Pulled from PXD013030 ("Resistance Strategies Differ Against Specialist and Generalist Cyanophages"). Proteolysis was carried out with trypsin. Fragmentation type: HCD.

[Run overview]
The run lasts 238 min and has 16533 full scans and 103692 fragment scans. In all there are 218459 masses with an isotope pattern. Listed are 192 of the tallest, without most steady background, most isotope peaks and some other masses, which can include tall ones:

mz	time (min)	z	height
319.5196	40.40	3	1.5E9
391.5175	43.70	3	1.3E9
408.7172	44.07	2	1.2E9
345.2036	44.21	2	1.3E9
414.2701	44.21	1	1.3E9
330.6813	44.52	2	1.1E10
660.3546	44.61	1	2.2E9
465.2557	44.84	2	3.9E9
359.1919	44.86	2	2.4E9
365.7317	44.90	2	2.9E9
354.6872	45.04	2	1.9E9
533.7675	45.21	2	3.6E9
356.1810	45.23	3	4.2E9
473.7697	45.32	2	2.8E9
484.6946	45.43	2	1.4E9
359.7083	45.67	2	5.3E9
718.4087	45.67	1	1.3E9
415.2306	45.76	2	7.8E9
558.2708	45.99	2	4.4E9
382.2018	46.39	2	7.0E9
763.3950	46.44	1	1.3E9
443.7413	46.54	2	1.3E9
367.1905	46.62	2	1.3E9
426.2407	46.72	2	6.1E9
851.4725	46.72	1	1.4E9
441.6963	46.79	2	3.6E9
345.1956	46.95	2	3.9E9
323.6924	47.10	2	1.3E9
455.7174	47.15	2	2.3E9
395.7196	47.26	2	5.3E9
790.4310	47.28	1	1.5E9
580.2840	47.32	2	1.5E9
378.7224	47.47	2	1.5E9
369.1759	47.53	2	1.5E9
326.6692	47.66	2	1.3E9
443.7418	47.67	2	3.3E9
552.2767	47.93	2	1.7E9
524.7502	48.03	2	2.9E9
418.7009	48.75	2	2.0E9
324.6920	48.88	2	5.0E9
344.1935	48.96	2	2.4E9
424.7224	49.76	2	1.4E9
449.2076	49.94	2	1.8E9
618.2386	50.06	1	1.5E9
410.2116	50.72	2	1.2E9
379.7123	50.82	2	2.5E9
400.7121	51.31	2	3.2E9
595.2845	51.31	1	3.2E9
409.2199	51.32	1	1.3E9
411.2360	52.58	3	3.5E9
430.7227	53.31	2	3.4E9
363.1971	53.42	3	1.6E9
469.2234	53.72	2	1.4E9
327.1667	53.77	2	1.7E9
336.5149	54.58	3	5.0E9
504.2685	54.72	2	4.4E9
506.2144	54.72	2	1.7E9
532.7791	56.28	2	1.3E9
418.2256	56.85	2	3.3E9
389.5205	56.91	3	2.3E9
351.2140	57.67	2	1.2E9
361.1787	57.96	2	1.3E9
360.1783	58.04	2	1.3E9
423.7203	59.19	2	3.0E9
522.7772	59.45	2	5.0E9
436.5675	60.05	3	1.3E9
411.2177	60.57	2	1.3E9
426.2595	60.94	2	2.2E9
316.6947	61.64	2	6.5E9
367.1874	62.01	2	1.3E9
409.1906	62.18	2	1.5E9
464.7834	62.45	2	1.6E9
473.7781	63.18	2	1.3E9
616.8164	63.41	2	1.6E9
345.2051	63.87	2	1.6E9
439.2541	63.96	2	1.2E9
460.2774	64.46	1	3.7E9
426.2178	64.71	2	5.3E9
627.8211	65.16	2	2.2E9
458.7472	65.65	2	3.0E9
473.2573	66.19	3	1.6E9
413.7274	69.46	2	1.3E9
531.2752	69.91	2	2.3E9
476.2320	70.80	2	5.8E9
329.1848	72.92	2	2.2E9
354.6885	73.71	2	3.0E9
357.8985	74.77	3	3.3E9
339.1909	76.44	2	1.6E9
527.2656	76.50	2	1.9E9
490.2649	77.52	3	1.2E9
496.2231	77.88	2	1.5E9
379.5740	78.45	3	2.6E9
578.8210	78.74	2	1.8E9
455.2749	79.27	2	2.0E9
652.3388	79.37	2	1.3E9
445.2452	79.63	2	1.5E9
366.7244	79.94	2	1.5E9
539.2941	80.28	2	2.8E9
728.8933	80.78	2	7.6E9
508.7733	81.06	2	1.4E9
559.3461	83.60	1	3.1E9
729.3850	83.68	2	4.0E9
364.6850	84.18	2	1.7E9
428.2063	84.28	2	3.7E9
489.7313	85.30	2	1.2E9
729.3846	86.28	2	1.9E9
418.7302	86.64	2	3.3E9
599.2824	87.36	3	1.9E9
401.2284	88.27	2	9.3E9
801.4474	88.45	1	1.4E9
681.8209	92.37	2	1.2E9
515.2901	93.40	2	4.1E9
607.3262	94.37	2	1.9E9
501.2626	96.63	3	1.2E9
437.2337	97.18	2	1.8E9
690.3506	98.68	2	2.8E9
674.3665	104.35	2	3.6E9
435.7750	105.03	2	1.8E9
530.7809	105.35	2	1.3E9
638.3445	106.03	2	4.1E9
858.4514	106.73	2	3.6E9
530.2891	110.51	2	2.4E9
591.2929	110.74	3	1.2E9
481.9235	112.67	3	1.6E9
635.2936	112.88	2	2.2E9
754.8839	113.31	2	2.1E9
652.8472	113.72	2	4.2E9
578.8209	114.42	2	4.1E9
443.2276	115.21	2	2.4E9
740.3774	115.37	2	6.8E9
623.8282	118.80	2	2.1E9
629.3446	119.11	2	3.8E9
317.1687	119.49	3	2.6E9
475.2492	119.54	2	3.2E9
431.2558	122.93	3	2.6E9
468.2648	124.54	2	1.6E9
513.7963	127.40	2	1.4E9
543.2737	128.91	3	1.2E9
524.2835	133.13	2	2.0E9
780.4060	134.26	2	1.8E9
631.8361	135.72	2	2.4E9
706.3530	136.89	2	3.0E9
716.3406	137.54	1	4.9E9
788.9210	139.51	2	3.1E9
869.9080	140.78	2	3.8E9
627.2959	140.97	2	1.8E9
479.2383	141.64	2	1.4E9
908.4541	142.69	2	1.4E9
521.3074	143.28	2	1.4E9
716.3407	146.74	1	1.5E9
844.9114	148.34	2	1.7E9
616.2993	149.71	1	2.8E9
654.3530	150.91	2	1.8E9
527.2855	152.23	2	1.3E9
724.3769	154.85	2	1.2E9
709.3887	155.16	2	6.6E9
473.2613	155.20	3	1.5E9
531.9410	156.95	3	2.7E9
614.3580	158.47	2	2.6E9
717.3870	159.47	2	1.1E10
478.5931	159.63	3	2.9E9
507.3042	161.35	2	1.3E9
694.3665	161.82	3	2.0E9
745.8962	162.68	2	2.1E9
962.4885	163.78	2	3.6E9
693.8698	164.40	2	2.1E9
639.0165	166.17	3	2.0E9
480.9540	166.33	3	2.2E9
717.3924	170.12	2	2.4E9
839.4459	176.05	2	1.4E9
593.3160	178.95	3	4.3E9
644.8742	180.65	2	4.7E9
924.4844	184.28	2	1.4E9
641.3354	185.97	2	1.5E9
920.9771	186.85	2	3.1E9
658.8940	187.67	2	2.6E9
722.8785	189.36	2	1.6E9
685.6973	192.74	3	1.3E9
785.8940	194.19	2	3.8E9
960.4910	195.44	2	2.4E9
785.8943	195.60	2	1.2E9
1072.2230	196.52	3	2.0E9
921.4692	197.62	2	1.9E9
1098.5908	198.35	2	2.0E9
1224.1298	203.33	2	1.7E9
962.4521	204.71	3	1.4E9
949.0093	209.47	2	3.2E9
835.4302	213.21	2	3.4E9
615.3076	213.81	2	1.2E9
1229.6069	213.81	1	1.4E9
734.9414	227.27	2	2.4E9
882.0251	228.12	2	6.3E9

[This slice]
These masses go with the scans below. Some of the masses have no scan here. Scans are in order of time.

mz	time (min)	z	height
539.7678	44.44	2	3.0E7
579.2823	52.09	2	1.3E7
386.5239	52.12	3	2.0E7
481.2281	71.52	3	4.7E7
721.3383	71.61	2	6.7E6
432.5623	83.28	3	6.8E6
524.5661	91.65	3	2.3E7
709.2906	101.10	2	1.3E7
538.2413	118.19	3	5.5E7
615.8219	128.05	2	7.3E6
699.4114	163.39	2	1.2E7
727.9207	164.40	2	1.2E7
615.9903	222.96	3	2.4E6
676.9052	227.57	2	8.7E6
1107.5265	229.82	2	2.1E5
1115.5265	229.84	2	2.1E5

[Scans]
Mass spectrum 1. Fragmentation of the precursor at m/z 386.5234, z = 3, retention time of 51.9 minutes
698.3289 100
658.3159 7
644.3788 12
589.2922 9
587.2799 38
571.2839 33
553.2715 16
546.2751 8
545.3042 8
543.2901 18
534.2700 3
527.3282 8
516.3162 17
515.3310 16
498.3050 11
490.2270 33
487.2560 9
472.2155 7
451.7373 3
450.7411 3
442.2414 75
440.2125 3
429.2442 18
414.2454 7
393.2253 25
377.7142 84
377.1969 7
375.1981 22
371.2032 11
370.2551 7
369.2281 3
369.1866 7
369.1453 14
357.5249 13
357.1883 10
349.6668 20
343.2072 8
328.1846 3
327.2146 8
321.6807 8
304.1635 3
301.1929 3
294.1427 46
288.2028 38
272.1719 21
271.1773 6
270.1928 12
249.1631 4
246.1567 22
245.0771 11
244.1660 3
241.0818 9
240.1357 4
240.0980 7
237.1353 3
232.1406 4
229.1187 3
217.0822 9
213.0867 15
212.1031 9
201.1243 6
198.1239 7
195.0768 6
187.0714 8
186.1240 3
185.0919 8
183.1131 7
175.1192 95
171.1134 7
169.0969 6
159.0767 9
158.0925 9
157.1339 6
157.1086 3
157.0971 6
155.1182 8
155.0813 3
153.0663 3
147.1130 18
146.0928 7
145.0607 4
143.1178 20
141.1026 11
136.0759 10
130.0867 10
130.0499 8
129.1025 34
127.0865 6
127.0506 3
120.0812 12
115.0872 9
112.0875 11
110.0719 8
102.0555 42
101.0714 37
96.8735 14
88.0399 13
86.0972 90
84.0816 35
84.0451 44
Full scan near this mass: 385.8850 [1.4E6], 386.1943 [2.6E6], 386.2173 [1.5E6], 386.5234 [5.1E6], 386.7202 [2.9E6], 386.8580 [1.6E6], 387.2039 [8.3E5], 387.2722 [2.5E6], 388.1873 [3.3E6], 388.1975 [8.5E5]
Best match: RLGDEPDEAR [0.99]
Peak annotations: 84.0451 (imm E-H2O); 86.0972 (imm L/I); 88.0399 (imm D); 102.0555 (imm E); 112.0875 (imm R-NH3); 127.0865 (b2-NH3++); 157.1086 (y1-H2O); 158.0925 (y1-NH3); 175.1192 (y1); 246.1567 (y2); 270.1928 (b2); 294.1427 (y5++); 327.2146 (b3); 357.1883 (y3-H2O); 375.1981 (y3); 414.2454 (a4); 442.2414 (b4); 472.2155 (y4-H2O); 490.2270 (y4); 543.2901 (a5); 553.2715 (b5-H2O); 571.2839 (b5); 587.2799 (y5)

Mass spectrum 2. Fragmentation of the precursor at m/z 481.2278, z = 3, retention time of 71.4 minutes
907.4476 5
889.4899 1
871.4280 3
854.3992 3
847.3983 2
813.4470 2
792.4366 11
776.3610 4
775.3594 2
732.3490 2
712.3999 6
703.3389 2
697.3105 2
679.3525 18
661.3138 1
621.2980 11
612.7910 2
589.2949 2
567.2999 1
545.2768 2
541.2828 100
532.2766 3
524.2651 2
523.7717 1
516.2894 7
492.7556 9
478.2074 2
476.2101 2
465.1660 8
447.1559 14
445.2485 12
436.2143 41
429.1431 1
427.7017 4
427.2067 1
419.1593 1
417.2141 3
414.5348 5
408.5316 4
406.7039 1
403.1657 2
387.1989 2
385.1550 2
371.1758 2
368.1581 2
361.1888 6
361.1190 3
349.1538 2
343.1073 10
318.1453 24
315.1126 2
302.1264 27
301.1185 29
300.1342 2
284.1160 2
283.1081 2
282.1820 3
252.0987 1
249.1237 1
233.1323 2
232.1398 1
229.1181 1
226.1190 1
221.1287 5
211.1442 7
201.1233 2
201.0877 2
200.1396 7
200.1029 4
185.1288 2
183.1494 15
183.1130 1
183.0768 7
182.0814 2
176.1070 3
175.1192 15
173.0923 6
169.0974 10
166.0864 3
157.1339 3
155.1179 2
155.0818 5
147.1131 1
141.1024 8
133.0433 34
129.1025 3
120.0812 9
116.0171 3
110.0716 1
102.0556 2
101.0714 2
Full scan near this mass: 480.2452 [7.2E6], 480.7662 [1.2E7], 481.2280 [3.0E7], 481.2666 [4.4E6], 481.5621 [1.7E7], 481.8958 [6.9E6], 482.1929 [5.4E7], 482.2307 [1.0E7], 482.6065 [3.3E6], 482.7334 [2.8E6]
Best match: EAC(cam)PLPC(cam)ARPDR [0.99]
Peak annotations: 102.0556 (a1); 133.0433 (imm C(cam)); 173.0923 (a2); 175.1192 (y1); 183.0768 (b2-H2O); 201.0877 (b2); 343.1073 (b3-H2O); 361.1190 (b3); 361.1888 (y9+++); 371.1758 (internal C(cam)PL); 387.1989 (y3); 414.5348 (y10+++); 427.2067 (y7-H2O++); 427.7017 (y7-NH3++); 436.2143 (y7++); 492.7556 (y8++); 532.2766 (y9-H2O++); 541.2828 (y9++); 612.7910 (y10-NH3++); 621.2980 (y10++); 697.3105 (internal PC(cam)ARPD); 854.3992 (y7-NH3); 871.4280 (y7)

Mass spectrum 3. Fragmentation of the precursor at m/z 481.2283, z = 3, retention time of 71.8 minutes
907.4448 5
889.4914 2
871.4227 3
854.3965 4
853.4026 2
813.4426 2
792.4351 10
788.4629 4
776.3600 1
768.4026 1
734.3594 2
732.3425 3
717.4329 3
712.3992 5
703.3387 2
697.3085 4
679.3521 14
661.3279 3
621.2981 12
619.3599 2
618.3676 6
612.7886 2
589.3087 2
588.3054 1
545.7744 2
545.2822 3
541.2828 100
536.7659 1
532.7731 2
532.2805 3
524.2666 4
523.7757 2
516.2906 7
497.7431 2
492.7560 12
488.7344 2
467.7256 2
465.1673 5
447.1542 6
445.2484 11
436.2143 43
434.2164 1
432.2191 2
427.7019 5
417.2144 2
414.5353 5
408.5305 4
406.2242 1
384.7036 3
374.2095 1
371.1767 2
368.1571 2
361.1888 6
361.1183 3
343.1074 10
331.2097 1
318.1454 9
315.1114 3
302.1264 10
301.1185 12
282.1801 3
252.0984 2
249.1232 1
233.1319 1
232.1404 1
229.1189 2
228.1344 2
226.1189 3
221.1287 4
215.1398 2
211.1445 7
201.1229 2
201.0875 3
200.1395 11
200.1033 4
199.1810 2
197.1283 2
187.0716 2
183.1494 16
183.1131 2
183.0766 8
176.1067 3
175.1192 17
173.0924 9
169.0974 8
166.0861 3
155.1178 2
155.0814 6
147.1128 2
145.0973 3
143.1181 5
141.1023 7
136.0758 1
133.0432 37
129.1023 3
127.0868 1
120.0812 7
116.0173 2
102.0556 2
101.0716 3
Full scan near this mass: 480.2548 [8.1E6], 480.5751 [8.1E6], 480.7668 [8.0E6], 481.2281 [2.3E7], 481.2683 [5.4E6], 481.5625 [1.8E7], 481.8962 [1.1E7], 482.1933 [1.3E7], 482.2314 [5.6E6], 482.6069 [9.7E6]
The same precursor as scan 2 and at about the same time. Shared peaks include scan 2's y1, y7, y7++, y8++, y9++, y9+++, y10++ and y10+++.
Best match: EAC(cam)PLPC(cam)ARPDR [0.90]
Peak annotations: 102.0556 (a1); 133.0432 (imm C(cam)); 173.0924 (a2); 175.1192 (y1); 183.0766 (b2-H2O); 183.1494 (internal PL-CO); 201.0875 (b2); 211.1445 (internal PL); 343.1074 (b3-H2O); 361.1183 (b3); 361.1888 (y9+++); 371.1767 (internal C(cam)PL); 414.5353 (y10+++); 427.7019 (y7-NH3++); 436.2143 (y7++); 492.7560 (y8++); 532.2805 (y9-H2O++); 532.7731 (y9-NH3++); 541.2828 (y9++); 612.7886 (y10-NH3++); 621.2981 (y10++); 697.3085 (internal PC(cam)ARPD); 853.4026 (y7-H2O); 854.3965 (y7-NH3); 871.4227 (y7)

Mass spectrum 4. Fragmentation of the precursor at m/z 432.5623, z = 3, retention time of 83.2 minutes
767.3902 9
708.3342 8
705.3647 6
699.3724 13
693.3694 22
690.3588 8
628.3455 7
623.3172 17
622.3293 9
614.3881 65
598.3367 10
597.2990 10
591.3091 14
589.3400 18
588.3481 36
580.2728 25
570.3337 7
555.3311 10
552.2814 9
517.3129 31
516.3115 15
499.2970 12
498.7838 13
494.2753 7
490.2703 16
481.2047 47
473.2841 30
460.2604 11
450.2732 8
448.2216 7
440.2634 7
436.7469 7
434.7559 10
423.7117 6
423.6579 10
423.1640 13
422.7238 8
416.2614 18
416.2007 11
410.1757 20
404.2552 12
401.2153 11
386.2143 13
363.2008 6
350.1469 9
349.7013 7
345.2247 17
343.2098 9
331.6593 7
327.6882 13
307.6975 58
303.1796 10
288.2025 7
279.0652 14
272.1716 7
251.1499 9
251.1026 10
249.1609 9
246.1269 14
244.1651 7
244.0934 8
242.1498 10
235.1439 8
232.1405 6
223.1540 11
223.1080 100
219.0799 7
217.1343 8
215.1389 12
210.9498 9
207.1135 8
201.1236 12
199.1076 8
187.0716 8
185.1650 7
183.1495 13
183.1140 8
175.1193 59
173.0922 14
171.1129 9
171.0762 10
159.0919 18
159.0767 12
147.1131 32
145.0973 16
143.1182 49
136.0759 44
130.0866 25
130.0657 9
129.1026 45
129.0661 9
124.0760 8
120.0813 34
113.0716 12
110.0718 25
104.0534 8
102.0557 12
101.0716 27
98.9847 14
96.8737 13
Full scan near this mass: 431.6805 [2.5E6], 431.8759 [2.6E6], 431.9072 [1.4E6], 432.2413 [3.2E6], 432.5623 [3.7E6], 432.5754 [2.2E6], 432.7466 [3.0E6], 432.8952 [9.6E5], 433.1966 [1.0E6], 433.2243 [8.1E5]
Best match: HIDDVQATLQR [0.99]
Peak annotations: 101.0716 (imm Q); 110.0718 (imm H); 175.1193 (y1); 223.1540 (a2); 251.1499 (b2); 303.1796 (y2); 349.7013 (y6-H2O++); 416.2614 (y3); 481.2047 (b4); 499.2970 (y4-H2O); 517.3129 (y4); 552.2814 (b10-H2O++); 570.3337 (y5-H2O); 580.2728 (b5); 588.3481 (y5); 699.3724 (y6-NH3); 708.3342 (b6)

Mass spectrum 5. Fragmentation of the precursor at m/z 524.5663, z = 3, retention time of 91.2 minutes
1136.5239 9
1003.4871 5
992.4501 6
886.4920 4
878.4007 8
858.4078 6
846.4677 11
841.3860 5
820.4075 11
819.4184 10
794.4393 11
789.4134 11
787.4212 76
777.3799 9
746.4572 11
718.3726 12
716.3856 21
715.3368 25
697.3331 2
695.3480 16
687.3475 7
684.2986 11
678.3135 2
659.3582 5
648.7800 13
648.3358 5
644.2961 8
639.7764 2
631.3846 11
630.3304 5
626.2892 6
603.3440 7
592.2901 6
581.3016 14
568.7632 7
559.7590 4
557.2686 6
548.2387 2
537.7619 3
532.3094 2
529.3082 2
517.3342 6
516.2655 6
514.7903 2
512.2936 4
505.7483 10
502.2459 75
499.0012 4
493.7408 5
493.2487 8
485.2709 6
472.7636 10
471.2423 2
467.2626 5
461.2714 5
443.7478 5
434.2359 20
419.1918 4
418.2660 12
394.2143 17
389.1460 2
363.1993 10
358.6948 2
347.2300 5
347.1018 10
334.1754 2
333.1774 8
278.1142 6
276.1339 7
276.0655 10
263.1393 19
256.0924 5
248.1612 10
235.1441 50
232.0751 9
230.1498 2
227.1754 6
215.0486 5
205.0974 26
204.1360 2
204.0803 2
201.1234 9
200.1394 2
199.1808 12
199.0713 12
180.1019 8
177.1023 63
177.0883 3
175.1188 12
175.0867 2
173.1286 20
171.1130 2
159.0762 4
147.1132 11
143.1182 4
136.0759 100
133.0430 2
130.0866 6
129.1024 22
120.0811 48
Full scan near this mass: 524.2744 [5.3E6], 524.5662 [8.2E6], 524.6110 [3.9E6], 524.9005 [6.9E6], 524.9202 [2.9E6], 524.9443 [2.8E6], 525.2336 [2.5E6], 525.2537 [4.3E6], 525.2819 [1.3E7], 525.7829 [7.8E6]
Best match: GFAC(cam)DW(ox)TDAAKGEK [0.75]; or something unlisted [0.25]
Peak annotations: 120.0811 (imm F); 129.1024 (y1-H2O); 130.0866 (y1-NH3); 133.0430 (imm C(cam)); 147.1132 (y1); 177.1023 (a2); 205.0974 (b2); 276.1339 (b3); 333.1774 (y3); 347.1018 (internal AC(cam)D); 461.2714 (y4); 502.2459 (y9-H2O++); 532.3094 (y5); 559.7590 (y10-H2O++); 568.7632 (y10++); 603.3440 (y6); 684.2986 (y12++); 718.3726 (y7); 819.4184 (y8); 1003.4871 (y9-H2O); 1136.5239 (y10)

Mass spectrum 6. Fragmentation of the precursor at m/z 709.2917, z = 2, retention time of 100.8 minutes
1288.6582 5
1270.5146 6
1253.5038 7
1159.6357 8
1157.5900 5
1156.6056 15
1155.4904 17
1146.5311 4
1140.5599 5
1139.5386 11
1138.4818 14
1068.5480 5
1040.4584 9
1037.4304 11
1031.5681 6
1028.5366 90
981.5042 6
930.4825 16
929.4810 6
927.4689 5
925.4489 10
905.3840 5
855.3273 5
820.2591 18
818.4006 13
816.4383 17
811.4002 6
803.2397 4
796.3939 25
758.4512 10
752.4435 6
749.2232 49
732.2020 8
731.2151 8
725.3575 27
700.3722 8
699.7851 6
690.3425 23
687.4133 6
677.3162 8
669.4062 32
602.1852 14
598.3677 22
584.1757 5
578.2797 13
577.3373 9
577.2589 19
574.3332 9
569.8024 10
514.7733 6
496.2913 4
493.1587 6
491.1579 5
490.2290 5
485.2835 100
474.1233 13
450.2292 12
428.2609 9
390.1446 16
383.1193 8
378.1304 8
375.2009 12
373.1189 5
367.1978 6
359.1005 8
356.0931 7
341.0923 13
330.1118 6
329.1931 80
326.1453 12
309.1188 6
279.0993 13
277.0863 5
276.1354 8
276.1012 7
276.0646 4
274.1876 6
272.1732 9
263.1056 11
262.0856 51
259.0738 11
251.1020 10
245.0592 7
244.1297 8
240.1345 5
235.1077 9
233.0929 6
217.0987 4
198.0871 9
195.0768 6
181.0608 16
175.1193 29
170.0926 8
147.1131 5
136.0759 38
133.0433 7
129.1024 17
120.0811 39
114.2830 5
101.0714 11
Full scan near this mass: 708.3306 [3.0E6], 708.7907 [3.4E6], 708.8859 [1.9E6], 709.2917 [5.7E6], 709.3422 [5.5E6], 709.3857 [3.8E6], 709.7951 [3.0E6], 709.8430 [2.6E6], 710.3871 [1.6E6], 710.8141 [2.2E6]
Best match: FDDDEAFQSTSR [0.90]
Peak annotations: 101.0714 (imm Q); 120.0811 (imm F); 175.1193 (y1); 235.1077 (a2); 263.1056 (b2); 378.1304 (b3); 450.2292 (y4); 493.1587 (b4); 578.2797 (y5); 725.3575 (y6); 796.3939 (y7); 925.4489 (y8); 1040.4584 (y9); 1138.4818 (y10-NH3); 1155.4904 (y10); 1253.5038 (y11-NH3); 1270.5146 (y11)

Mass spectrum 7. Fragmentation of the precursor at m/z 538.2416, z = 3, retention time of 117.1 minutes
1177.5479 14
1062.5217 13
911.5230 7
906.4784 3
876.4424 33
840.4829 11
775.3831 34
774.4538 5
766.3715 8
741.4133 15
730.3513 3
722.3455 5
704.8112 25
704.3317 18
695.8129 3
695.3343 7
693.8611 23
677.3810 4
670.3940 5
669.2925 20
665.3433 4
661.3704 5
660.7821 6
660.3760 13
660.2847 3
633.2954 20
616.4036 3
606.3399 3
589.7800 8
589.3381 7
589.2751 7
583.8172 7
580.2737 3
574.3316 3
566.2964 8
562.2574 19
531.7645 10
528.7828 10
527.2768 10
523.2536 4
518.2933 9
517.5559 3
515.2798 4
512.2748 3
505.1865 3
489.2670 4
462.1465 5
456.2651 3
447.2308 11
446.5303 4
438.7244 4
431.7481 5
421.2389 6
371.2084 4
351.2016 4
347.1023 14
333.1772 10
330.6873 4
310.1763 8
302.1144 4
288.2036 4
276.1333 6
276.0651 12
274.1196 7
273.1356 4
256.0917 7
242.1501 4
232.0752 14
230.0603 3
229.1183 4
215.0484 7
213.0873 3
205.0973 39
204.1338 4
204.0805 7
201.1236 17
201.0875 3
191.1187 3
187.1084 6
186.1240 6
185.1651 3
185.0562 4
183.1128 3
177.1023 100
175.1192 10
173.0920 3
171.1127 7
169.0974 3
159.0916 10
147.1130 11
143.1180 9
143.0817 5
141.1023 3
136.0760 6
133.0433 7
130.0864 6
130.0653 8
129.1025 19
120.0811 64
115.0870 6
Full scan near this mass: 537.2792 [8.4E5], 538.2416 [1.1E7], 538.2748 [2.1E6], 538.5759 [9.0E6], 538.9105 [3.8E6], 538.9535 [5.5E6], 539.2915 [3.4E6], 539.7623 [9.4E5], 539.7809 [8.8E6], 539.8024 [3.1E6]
Best match: GFAC(cam)DWTDAAK(cam)GEK [0.65]; or GFAC(cam)DWTDAAKGE(cam)K [0.05]; or something unlisted [0.30]
The site of the modification is ambiguous.
Peak annotations (top candidate): 115.0870 (internal AA-CO); 120.0811 (imm F); 129.1025 (y1-H2O); 130.0864 (y1-NH3); 133.0433 (imm C(cam)); 143.0817 (internal AA); 147.1130 (y1); 159.0916 (imm W); 177.1023 (a2); 204.0805 (internal AC(cam)-CO); 205.0973 (b2); 232.0752 (internal AC(cam)); 274.1196 (internal DW-CO); 276.0651 (internal C(cam)D); 276.1333 (b3); 302.1144 (internal DW); 330.6873 (y6++); 333.1772 (y3); 347.1023 (internal AC(cam)D); 438.7244 (y8++); 446.5303 (y11+++); 462.1465 (internal C(cam)DW); 518.2933 (y4); 523.2536 (y9-NH3++); 531.7645 (y9++); 580.2737 (y10-H2O++); 589.2751 (y10++); 589.7800 (y10++ isotope); 695.8129 (y12-H2O++); 704.8112 (y12++); 876.4424 (y8); 1062.5217 (y9); 1177.5479 (y10)

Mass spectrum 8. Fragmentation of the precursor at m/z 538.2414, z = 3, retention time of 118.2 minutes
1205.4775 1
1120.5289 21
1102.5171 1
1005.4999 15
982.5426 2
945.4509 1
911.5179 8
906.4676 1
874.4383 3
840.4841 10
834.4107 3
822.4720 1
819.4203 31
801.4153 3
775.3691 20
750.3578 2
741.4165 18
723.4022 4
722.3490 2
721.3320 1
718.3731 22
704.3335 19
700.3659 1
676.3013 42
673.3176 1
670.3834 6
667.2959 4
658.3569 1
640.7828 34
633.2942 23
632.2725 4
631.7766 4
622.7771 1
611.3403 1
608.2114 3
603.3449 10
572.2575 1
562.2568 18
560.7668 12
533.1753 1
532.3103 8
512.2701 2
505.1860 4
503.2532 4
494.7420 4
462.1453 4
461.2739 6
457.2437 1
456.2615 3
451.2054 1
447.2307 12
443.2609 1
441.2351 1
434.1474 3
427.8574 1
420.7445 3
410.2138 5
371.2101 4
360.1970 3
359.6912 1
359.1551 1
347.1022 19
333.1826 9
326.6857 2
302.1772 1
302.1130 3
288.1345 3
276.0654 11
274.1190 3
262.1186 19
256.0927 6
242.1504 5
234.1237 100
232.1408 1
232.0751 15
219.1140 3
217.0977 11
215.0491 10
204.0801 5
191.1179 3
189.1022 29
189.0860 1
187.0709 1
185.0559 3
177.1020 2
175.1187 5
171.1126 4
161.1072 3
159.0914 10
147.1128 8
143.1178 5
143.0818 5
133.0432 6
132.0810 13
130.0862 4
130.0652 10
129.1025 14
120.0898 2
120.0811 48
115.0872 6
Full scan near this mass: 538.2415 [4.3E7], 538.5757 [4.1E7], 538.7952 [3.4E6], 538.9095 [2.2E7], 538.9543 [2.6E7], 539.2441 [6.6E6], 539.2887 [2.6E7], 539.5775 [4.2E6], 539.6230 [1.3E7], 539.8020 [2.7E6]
Best match: (cam)-GFAC(cam)DWTDAAKGEK [0.65]; or something unlisted [0.35]
Peak annotations: 115.0872 (internal AA-CO); 120.0811 (imm F); 129.1025 (y1-H2O); 130.0862 (y1-NH3); 133.0432 (imm C(cam)); 143.0818 (internal AA); 147.1128 (y1); 159.0914 (imm W); 187.0709 (internal DA); 191.1179 (internal FA-CO); 204.0801 (internal AC(cam)-CO); 219.1140 (internal FA); 232.0751 (internal AC(cam)); 234.1237 (a2); 262.1186 (b2); 274.1190 (internal DW-CO); 276.0654 (internal C(cam)D); 288.1345 (internal WT); 302.1130 (internal DW); 302.1772 (y6++); 347.1022 (internal AC(cam)D); 359.1551 (internal TDAA); 359.6912 (y7++); 410.2138 (y8++); 443.2609 (y4-H2O); 451.2054 (y12+++); 461.2739 (y4); 462.1453 (internal C(cam)DW); 494.7420 (y9-NH3++); 503.2532 (y9++); 532.3103 (y5); 560.7668 (y10++); 603.3449 (y6); 608.2114 (b5); 632.2725 (y11-NH3++); 667.2959 (y12-H2O++); 676.3013 (y12++); 700.3659 (y7-H2O); 718.3731 (y7); 801.4153 (y8-H2O); 819.4203 (y8); 1005.4999 (y9); 1102.5171 (y10-H2O); 1120.5289 (y10)

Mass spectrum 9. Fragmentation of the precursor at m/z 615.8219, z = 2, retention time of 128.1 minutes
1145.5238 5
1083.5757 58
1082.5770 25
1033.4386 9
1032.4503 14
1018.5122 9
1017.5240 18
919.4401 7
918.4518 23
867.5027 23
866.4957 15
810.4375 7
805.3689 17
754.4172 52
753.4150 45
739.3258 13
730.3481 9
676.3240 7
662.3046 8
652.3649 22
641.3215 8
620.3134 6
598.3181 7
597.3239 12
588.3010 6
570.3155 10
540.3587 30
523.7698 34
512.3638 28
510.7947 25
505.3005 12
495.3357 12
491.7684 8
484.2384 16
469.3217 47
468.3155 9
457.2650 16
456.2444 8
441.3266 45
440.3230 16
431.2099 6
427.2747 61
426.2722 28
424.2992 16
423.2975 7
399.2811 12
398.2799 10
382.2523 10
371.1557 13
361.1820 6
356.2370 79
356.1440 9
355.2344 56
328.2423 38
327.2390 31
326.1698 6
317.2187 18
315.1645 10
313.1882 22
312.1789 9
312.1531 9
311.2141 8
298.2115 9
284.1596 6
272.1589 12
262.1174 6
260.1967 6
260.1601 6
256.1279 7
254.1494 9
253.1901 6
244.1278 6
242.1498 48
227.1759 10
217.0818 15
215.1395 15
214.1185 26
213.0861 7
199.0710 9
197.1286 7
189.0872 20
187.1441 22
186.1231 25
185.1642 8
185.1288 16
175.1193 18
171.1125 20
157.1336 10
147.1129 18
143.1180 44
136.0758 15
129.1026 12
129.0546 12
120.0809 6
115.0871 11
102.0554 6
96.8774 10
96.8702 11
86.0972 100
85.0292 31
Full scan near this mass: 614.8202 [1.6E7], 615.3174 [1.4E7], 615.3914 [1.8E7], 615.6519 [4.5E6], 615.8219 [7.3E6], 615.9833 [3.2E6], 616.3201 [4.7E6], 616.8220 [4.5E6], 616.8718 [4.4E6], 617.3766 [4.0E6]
Best match: NVVLELSDGER [0.99]
Peak annotations: 86.0972 (imm L/I); 102.0554 (imm E); 175.1193 (y1); 186.1231 (a2); 214.1185 (b2); 313.1882 (b3); 361.1820 (y3); 426.2722 (b4); 676.3240 (y6); 805.3689 (y7); 918.4518 (y8); 1017.5240 (y9)

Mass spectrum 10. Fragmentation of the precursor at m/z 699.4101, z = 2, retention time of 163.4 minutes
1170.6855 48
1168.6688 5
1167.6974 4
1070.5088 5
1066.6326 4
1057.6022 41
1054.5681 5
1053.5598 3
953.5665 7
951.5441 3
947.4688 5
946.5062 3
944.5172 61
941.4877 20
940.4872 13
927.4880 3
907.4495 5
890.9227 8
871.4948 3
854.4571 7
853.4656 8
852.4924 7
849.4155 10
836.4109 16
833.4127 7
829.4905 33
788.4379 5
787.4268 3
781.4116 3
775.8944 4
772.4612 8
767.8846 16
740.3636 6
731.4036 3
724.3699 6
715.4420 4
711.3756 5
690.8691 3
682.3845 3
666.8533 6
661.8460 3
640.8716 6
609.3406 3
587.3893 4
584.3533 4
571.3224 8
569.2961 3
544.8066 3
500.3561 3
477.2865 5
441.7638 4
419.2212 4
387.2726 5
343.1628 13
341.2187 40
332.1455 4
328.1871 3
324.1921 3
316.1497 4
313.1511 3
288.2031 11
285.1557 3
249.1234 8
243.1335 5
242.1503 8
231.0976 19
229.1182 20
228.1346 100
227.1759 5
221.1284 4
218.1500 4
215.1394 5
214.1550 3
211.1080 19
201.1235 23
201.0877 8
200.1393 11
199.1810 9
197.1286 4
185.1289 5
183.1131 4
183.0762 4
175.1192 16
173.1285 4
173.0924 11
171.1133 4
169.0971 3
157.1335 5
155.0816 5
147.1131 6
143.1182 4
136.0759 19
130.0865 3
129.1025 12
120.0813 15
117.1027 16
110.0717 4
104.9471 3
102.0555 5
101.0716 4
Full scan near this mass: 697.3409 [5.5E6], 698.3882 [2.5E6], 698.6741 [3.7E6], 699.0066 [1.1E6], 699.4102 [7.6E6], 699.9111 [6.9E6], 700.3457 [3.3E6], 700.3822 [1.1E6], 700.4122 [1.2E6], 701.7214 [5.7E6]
Best match: VQLLDGGQSLVLR [0.99]
Peak annotations: 101.0716 (imm Q); 173.1285 (internal SL-CO); 175.1192 (y1); 183.1131 (internal SL-H2O); 199.1810 (internal LL-CO); 200.1393 (a2); 201.1235 (internal SL); 211.1080 (b2-NH3); 214.1550 (internal QL-CO); 227.1759 (internal LL); 228.1346 (b2); 229.1182 (internal LD); 242.1503 (internal QL); 288.2031 (y2); 324.1921 (b3-NH3); 341.2187 (b3); 343.1628 (internal LDGG); 387.2726 (y3); 500.3561 (y4); 587.3893 (y5); 640.8716 (y12-H2O++); 715.4420 (y6); 772.4612 (y7); 829.4905 (y8); 927.4880 (y9-NH3); 944.5172 (y9); 1057.6022 (y10); 1170.6855 (y11)

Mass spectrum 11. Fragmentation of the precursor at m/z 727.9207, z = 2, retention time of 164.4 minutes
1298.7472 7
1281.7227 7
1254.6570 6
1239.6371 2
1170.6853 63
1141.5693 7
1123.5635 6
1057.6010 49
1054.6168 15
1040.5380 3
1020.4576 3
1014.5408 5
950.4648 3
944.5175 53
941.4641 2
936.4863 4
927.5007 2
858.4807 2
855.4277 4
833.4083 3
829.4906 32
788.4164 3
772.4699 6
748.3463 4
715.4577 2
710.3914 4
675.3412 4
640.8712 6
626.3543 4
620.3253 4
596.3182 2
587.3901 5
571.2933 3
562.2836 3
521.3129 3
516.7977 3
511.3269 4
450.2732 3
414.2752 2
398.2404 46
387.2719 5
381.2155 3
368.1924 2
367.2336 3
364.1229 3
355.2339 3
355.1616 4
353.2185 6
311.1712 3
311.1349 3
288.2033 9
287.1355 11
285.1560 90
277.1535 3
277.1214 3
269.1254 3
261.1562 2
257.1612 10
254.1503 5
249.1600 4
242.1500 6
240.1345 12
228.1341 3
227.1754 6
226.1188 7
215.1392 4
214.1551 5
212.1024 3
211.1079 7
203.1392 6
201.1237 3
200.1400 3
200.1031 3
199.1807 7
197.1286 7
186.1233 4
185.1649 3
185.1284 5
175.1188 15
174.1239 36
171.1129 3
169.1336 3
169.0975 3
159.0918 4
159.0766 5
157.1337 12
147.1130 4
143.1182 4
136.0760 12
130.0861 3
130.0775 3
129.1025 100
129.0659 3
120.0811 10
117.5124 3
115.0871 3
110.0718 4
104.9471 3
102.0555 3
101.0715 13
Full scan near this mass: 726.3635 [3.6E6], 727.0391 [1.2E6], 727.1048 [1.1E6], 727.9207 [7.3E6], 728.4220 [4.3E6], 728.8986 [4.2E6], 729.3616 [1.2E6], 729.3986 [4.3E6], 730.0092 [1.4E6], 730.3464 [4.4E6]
Relative to scan 10, this peptide measures about 57.02 Da heavier. Recurring here: scan 10's y2, y3, y5, y7, y8, y9, y10 and y11. Moved by the same mass: scan 10's b2 to 285.1560, b3 to 398.2404.
Best match: (cam)-VQLLDGGQSLVLR [0.85]; or something unlisted [0.15]
Peak annotations: 101.0715 (imm Q); 129.1025 (a1); 175.1188 (y1); 199.1807 (internal LL-CO); 201.1237 (internal SL); 214.1551 (internal QL-CO); 227.1754 (internal LL); 242.1500 (internal QL); 257.1612 (a2); 285.1560 (b2); 288.2033 (y2); 355.2339 (internal QLL); 381.2155 (b3-NH3); 387.2719 (y3); 398.2404 (b3); 511.3269 (b4); 587.3901 (y5); 626.3543 (b5); 640.8712 (y12-H2O++); 772.4699 (y7); 829.4906 (y8); 944.5175 (y9); 1057.6010 (y10); 1170.6853 (y11); 1281.7227 (y12-NH3); 1298.7472 (y12)

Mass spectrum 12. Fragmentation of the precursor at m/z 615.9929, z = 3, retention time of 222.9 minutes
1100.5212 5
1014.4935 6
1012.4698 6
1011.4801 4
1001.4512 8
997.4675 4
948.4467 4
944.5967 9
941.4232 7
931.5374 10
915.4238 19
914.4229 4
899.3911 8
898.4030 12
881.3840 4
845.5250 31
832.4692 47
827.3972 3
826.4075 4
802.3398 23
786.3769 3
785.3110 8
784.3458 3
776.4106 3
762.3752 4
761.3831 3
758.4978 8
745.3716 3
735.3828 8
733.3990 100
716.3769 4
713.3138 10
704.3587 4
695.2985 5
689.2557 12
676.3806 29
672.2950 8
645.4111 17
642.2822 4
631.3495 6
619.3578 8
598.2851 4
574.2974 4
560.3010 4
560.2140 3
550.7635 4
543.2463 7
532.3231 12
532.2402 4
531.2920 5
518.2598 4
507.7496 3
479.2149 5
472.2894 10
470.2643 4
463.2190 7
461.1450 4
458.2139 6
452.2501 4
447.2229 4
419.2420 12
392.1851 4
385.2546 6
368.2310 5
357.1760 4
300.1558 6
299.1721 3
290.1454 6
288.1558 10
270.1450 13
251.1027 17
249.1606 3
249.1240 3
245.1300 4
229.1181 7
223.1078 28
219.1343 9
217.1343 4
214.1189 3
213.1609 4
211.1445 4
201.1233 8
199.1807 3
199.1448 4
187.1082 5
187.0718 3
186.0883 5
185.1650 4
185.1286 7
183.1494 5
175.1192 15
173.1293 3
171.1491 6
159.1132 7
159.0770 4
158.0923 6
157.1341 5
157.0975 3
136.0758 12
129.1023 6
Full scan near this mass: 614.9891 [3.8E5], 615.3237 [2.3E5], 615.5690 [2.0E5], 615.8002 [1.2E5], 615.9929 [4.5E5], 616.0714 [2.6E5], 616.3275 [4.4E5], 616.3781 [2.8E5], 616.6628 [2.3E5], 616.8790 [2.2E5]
Best match: NAC(cam)DVELLVVGGFSPLR [0.99]
Peak annotations: 129.1023 (internal VG-CO); 157.0975 (internal VG); 158.0923 (a2); 171.1491 (internal VV-CO); 175.1192 (y1); 183.1494 (internal PL-CO); 185.1650 (internal LV-CO); 186.0883 (b2); 199.1448 (internal VV); 201.1233 (internal VE-CO); 211.1445 (internal PL); 213.1609 (internal LV); 214.1189 (internal VGG); 229.1181 (internal VE); 368.2310 (y3-NH3); 385.2546 (y3); 461.1450 (b4); 472.2894 (y4); 560.2140 (b5); 619.3578 (y5); 676.3806 (y6); 689.2557 (b6); 716.3769 (y7-NH3); 733.3990 (y7); 785.3110 (b7-NH3); 802.3398 (b7); 832.4692 (y8); 898.4030 (b8-NH3); 915.4238 (b8); 931.5374 (y9); 997.4675 (b9-NH3); 1014.4935 (b9)

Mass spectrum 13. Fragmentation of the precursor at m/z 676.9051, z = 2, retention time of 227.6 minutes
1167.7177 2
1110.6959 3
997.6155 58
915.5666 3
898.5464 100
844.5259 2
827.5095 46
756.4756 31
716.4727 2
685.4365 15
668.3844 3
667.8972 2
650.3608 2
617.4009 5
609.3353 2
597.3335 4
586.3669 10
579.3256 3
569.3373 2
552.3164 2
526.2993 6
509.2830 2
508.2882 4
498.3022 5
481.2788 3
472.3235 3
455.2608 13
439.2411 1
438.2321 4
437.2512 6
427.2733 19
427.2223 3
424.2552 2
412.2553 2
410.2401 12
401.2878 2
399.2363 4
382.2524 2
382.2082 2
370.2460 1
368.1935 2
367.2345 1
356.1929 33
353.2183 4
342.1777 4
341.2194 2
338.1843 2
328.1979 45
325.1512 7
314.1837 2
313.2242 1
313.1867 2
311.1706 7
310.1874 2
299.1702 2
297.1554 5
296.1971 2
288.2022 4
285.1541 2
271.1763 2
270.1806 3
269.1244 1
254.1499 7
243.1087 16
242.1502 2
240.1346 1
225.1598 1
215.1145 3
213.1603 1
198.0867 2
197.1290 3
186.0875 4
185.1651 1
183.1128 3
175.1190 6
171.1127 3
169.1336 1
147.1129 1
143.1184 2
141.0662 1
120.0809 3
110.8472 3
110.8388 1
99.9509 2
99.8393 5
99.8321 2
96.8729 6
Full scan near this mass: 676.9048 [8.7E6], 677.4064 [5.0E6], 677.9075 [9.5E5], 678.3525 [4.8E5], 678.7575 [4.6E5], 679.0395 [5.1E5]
Best match: GGAGLVAAAVNALLR [0.99]
Peak annotations: 143.1184 (internal GL-CO); 171.1127 (internal GL); 175.1190 (y1); 185.1651 (internal LV-CO); 186.0875 (b3); 213.1603 (internal LV); 215.1145 (a4); 242.1502 (internal AGL); 243.1087 (b4); 270.1806 (internal GLV); 271.1763 (y2-NH3); 285.1541 (internal AVN); 288.2022 (y2); 299.1702 (internal NAL); 313.1867 (internal VAAA); 328.1979 (a5); 338.1843 (b5-H2O); 341.2194 (internal AGLV); 356.1929 (b5); 401.2878 (y3); 412.2553 (internal NALL); 437.2512 (b6-H2O); 455.2608 (b6); 472.3235 (y4); 498.3022 (a7); 508.2882 (b7-H2O); 526.2993 (b7); 569.3373 (y5-NH3); 579.3256 (b8-H2O); 586.3669 (y5); 597.3335 (b8); 650.3608 (b9-H2O); 667.8972 (precursor-H2O++); 685.4365 (y6); 756.4756 (y7); 827.5095 (y8); 898.5464 (y9); 997.6155 (y10); 1110.6959 (y11); 1167.7177 (y12)

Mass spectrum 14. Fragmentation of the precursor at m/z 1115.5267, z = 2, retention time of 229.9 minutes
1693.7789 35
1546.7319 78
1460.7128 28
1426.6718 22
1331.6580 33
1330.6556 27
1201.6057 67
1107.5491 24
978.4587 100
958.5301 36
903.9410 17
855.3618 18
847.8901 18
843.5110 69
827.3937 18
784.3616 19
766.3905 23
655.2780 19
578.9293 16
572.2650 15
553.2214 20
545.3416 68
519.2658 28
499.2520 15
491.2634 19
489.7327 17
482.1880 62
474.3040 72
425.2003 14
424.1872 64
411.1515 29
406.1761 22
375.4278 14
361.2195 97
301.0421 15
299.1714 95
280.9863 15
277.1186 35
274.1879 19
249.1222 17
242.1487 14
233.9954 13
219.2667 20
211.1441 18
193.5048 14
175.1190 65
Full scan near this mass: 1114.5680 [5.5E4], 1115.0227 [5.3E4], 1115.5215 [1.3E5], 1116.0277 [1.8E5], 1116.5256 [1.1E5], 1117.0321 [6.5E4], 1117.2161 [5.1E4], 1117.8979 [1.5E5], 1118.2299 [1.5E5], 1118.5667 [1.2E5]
Best match: EFFIM(ox)SEENEDGQLALSVR [0.99]
Peak annotations: 175.1190 (y1); 242.1487 (internal QL); 249.1222 (a2); 274.1879 (y2); 277.1186 (b2); 299.1714 (internal GQL); 361.2195 (y3); 406.1761 (b3-H2O); 424.1872 (b3); 474.3040 (y4); 519.2658 (b4-H2O); 545.3416 (y5); 843.5110 (y8); 903.9410 (y16++); 958.5301 (y9); 1201.6057 (y11); 1330.6556 (y12); 1331.6580 (y12 isotope); 1546.7319 (y14); 1693.7789 (y15)

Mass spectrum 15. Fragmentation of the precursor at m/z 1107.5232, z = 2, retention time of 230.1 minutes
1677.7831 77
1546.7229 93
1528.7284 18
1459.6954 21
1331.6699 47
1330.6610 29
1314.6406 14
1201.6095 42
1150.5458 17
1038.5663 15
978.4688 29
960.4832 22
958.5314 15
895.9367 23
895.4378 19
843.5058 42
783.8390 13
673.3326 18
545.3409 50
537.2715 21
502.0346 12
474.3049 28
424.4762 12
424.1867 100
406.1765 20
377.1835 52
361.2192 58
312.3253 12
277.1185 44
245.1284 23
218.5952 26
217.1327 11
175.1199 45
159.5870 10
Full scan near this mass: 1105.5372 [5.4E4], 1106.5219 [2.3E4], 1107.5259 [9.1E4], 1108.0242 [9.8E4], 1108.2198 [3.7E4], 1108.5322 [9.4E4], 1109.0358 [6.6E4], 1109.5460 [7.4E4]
Against scan 14, this peptide measures about 16.01 Da lighter. Recurring here: scan 14's y3, y4, y5, y8, y9, y11, y12 and y14. Shifted by that mass, divided by the ion's charge: scan 14's y15 to 1677.7831, y16++ to 895.9367.
Best match: EFFIMSEENEDGQLALSVR [0.99]
Peak annotations: 175.1199 (y1); 277.1185 (b2); 361.2192 (y3); 406.1765 (b3-H2O); 424.1867 (b3); 474.3049 (y4); 537.2715 (b4); 545.3409 (y5); 843.5058 (y8); 895.9367 (y16++); 958.5314 (y9); 1201.6095 (y11); 1330.6610 (y12); 1459.6954 (y13); 1528.7284 (y14-H2O); 1546.7229 (y14); 1677.7831 (y15)

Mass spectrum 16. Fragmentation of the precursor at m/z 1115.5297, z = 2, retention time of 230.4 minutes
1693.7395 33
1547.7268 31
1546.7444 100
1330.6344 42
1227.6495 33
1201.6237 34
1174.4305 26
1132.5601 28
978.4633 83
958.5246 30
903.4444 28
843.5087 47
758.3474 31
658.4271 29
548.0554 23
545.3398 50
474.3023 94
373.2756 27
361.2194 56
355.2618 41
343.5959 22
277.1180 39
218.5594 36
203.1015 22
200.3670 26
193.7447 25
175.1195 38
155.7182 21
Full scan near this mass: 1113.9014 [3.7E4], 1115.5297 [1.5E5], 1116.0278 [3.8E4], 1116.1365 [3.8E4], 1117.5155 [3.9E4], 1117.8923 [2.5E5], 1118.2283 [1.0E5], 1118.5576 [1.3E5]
Same precursor as scan 14. Shared peaks include scan 14's y3, y4, y5, y8, y9, y11, y12 and y14.
Best match: EFFIM(ox)SEENEDGQLALSVR [0.90]
Peak annotations: 175.1195 (y1); 277.1180 (b2); 361.2194 (y3); 474.3023 (y4); 545.3398 (y5); 658.4271 (y6); 843.5087 (y8); 958.5246 (y9); 1201.6237 (y11); 1330.6344 (y12); 1546.7444 (y14); 1693.7395 (y15)

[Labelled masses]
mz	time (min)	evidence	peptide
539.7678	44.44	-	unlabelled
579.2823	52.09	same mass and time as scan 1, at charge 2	RLGDEPDEAR
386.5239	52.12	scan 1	RLGDEPDEAR
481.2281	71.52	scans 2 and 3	EAC(cam)PLPC(cam)ARPDR
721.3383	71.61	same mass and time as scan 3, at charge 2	EAC(cam)PLPC(cam)ARPDR
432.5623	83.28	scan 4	HIDDVQATLQR
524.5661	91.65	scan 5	GFAC(cam)DW(ox)TDAAKGEK (uncertain)
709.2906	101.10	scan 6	FDDDEAFQSTSR
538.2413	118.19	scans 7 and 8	GFAC(cam)DWTDAAK(cam)GEK (uncertain)
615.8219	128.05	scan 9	NVVLELSDGER
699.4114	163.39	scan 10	VQLLDGGQSLVLR
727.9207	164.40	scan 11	(cam)-VQLLDGGQSLVLR
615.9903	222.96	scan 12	NAC(cam)DVELLVVGGFSPLR
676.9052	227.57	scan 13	GGAGLVAAAVNALLR
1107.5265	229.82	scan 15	EFFIMSEENEDGQLALSVR
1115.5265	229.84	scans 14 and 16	EFFIM(ox)SEENEDGQLALSVR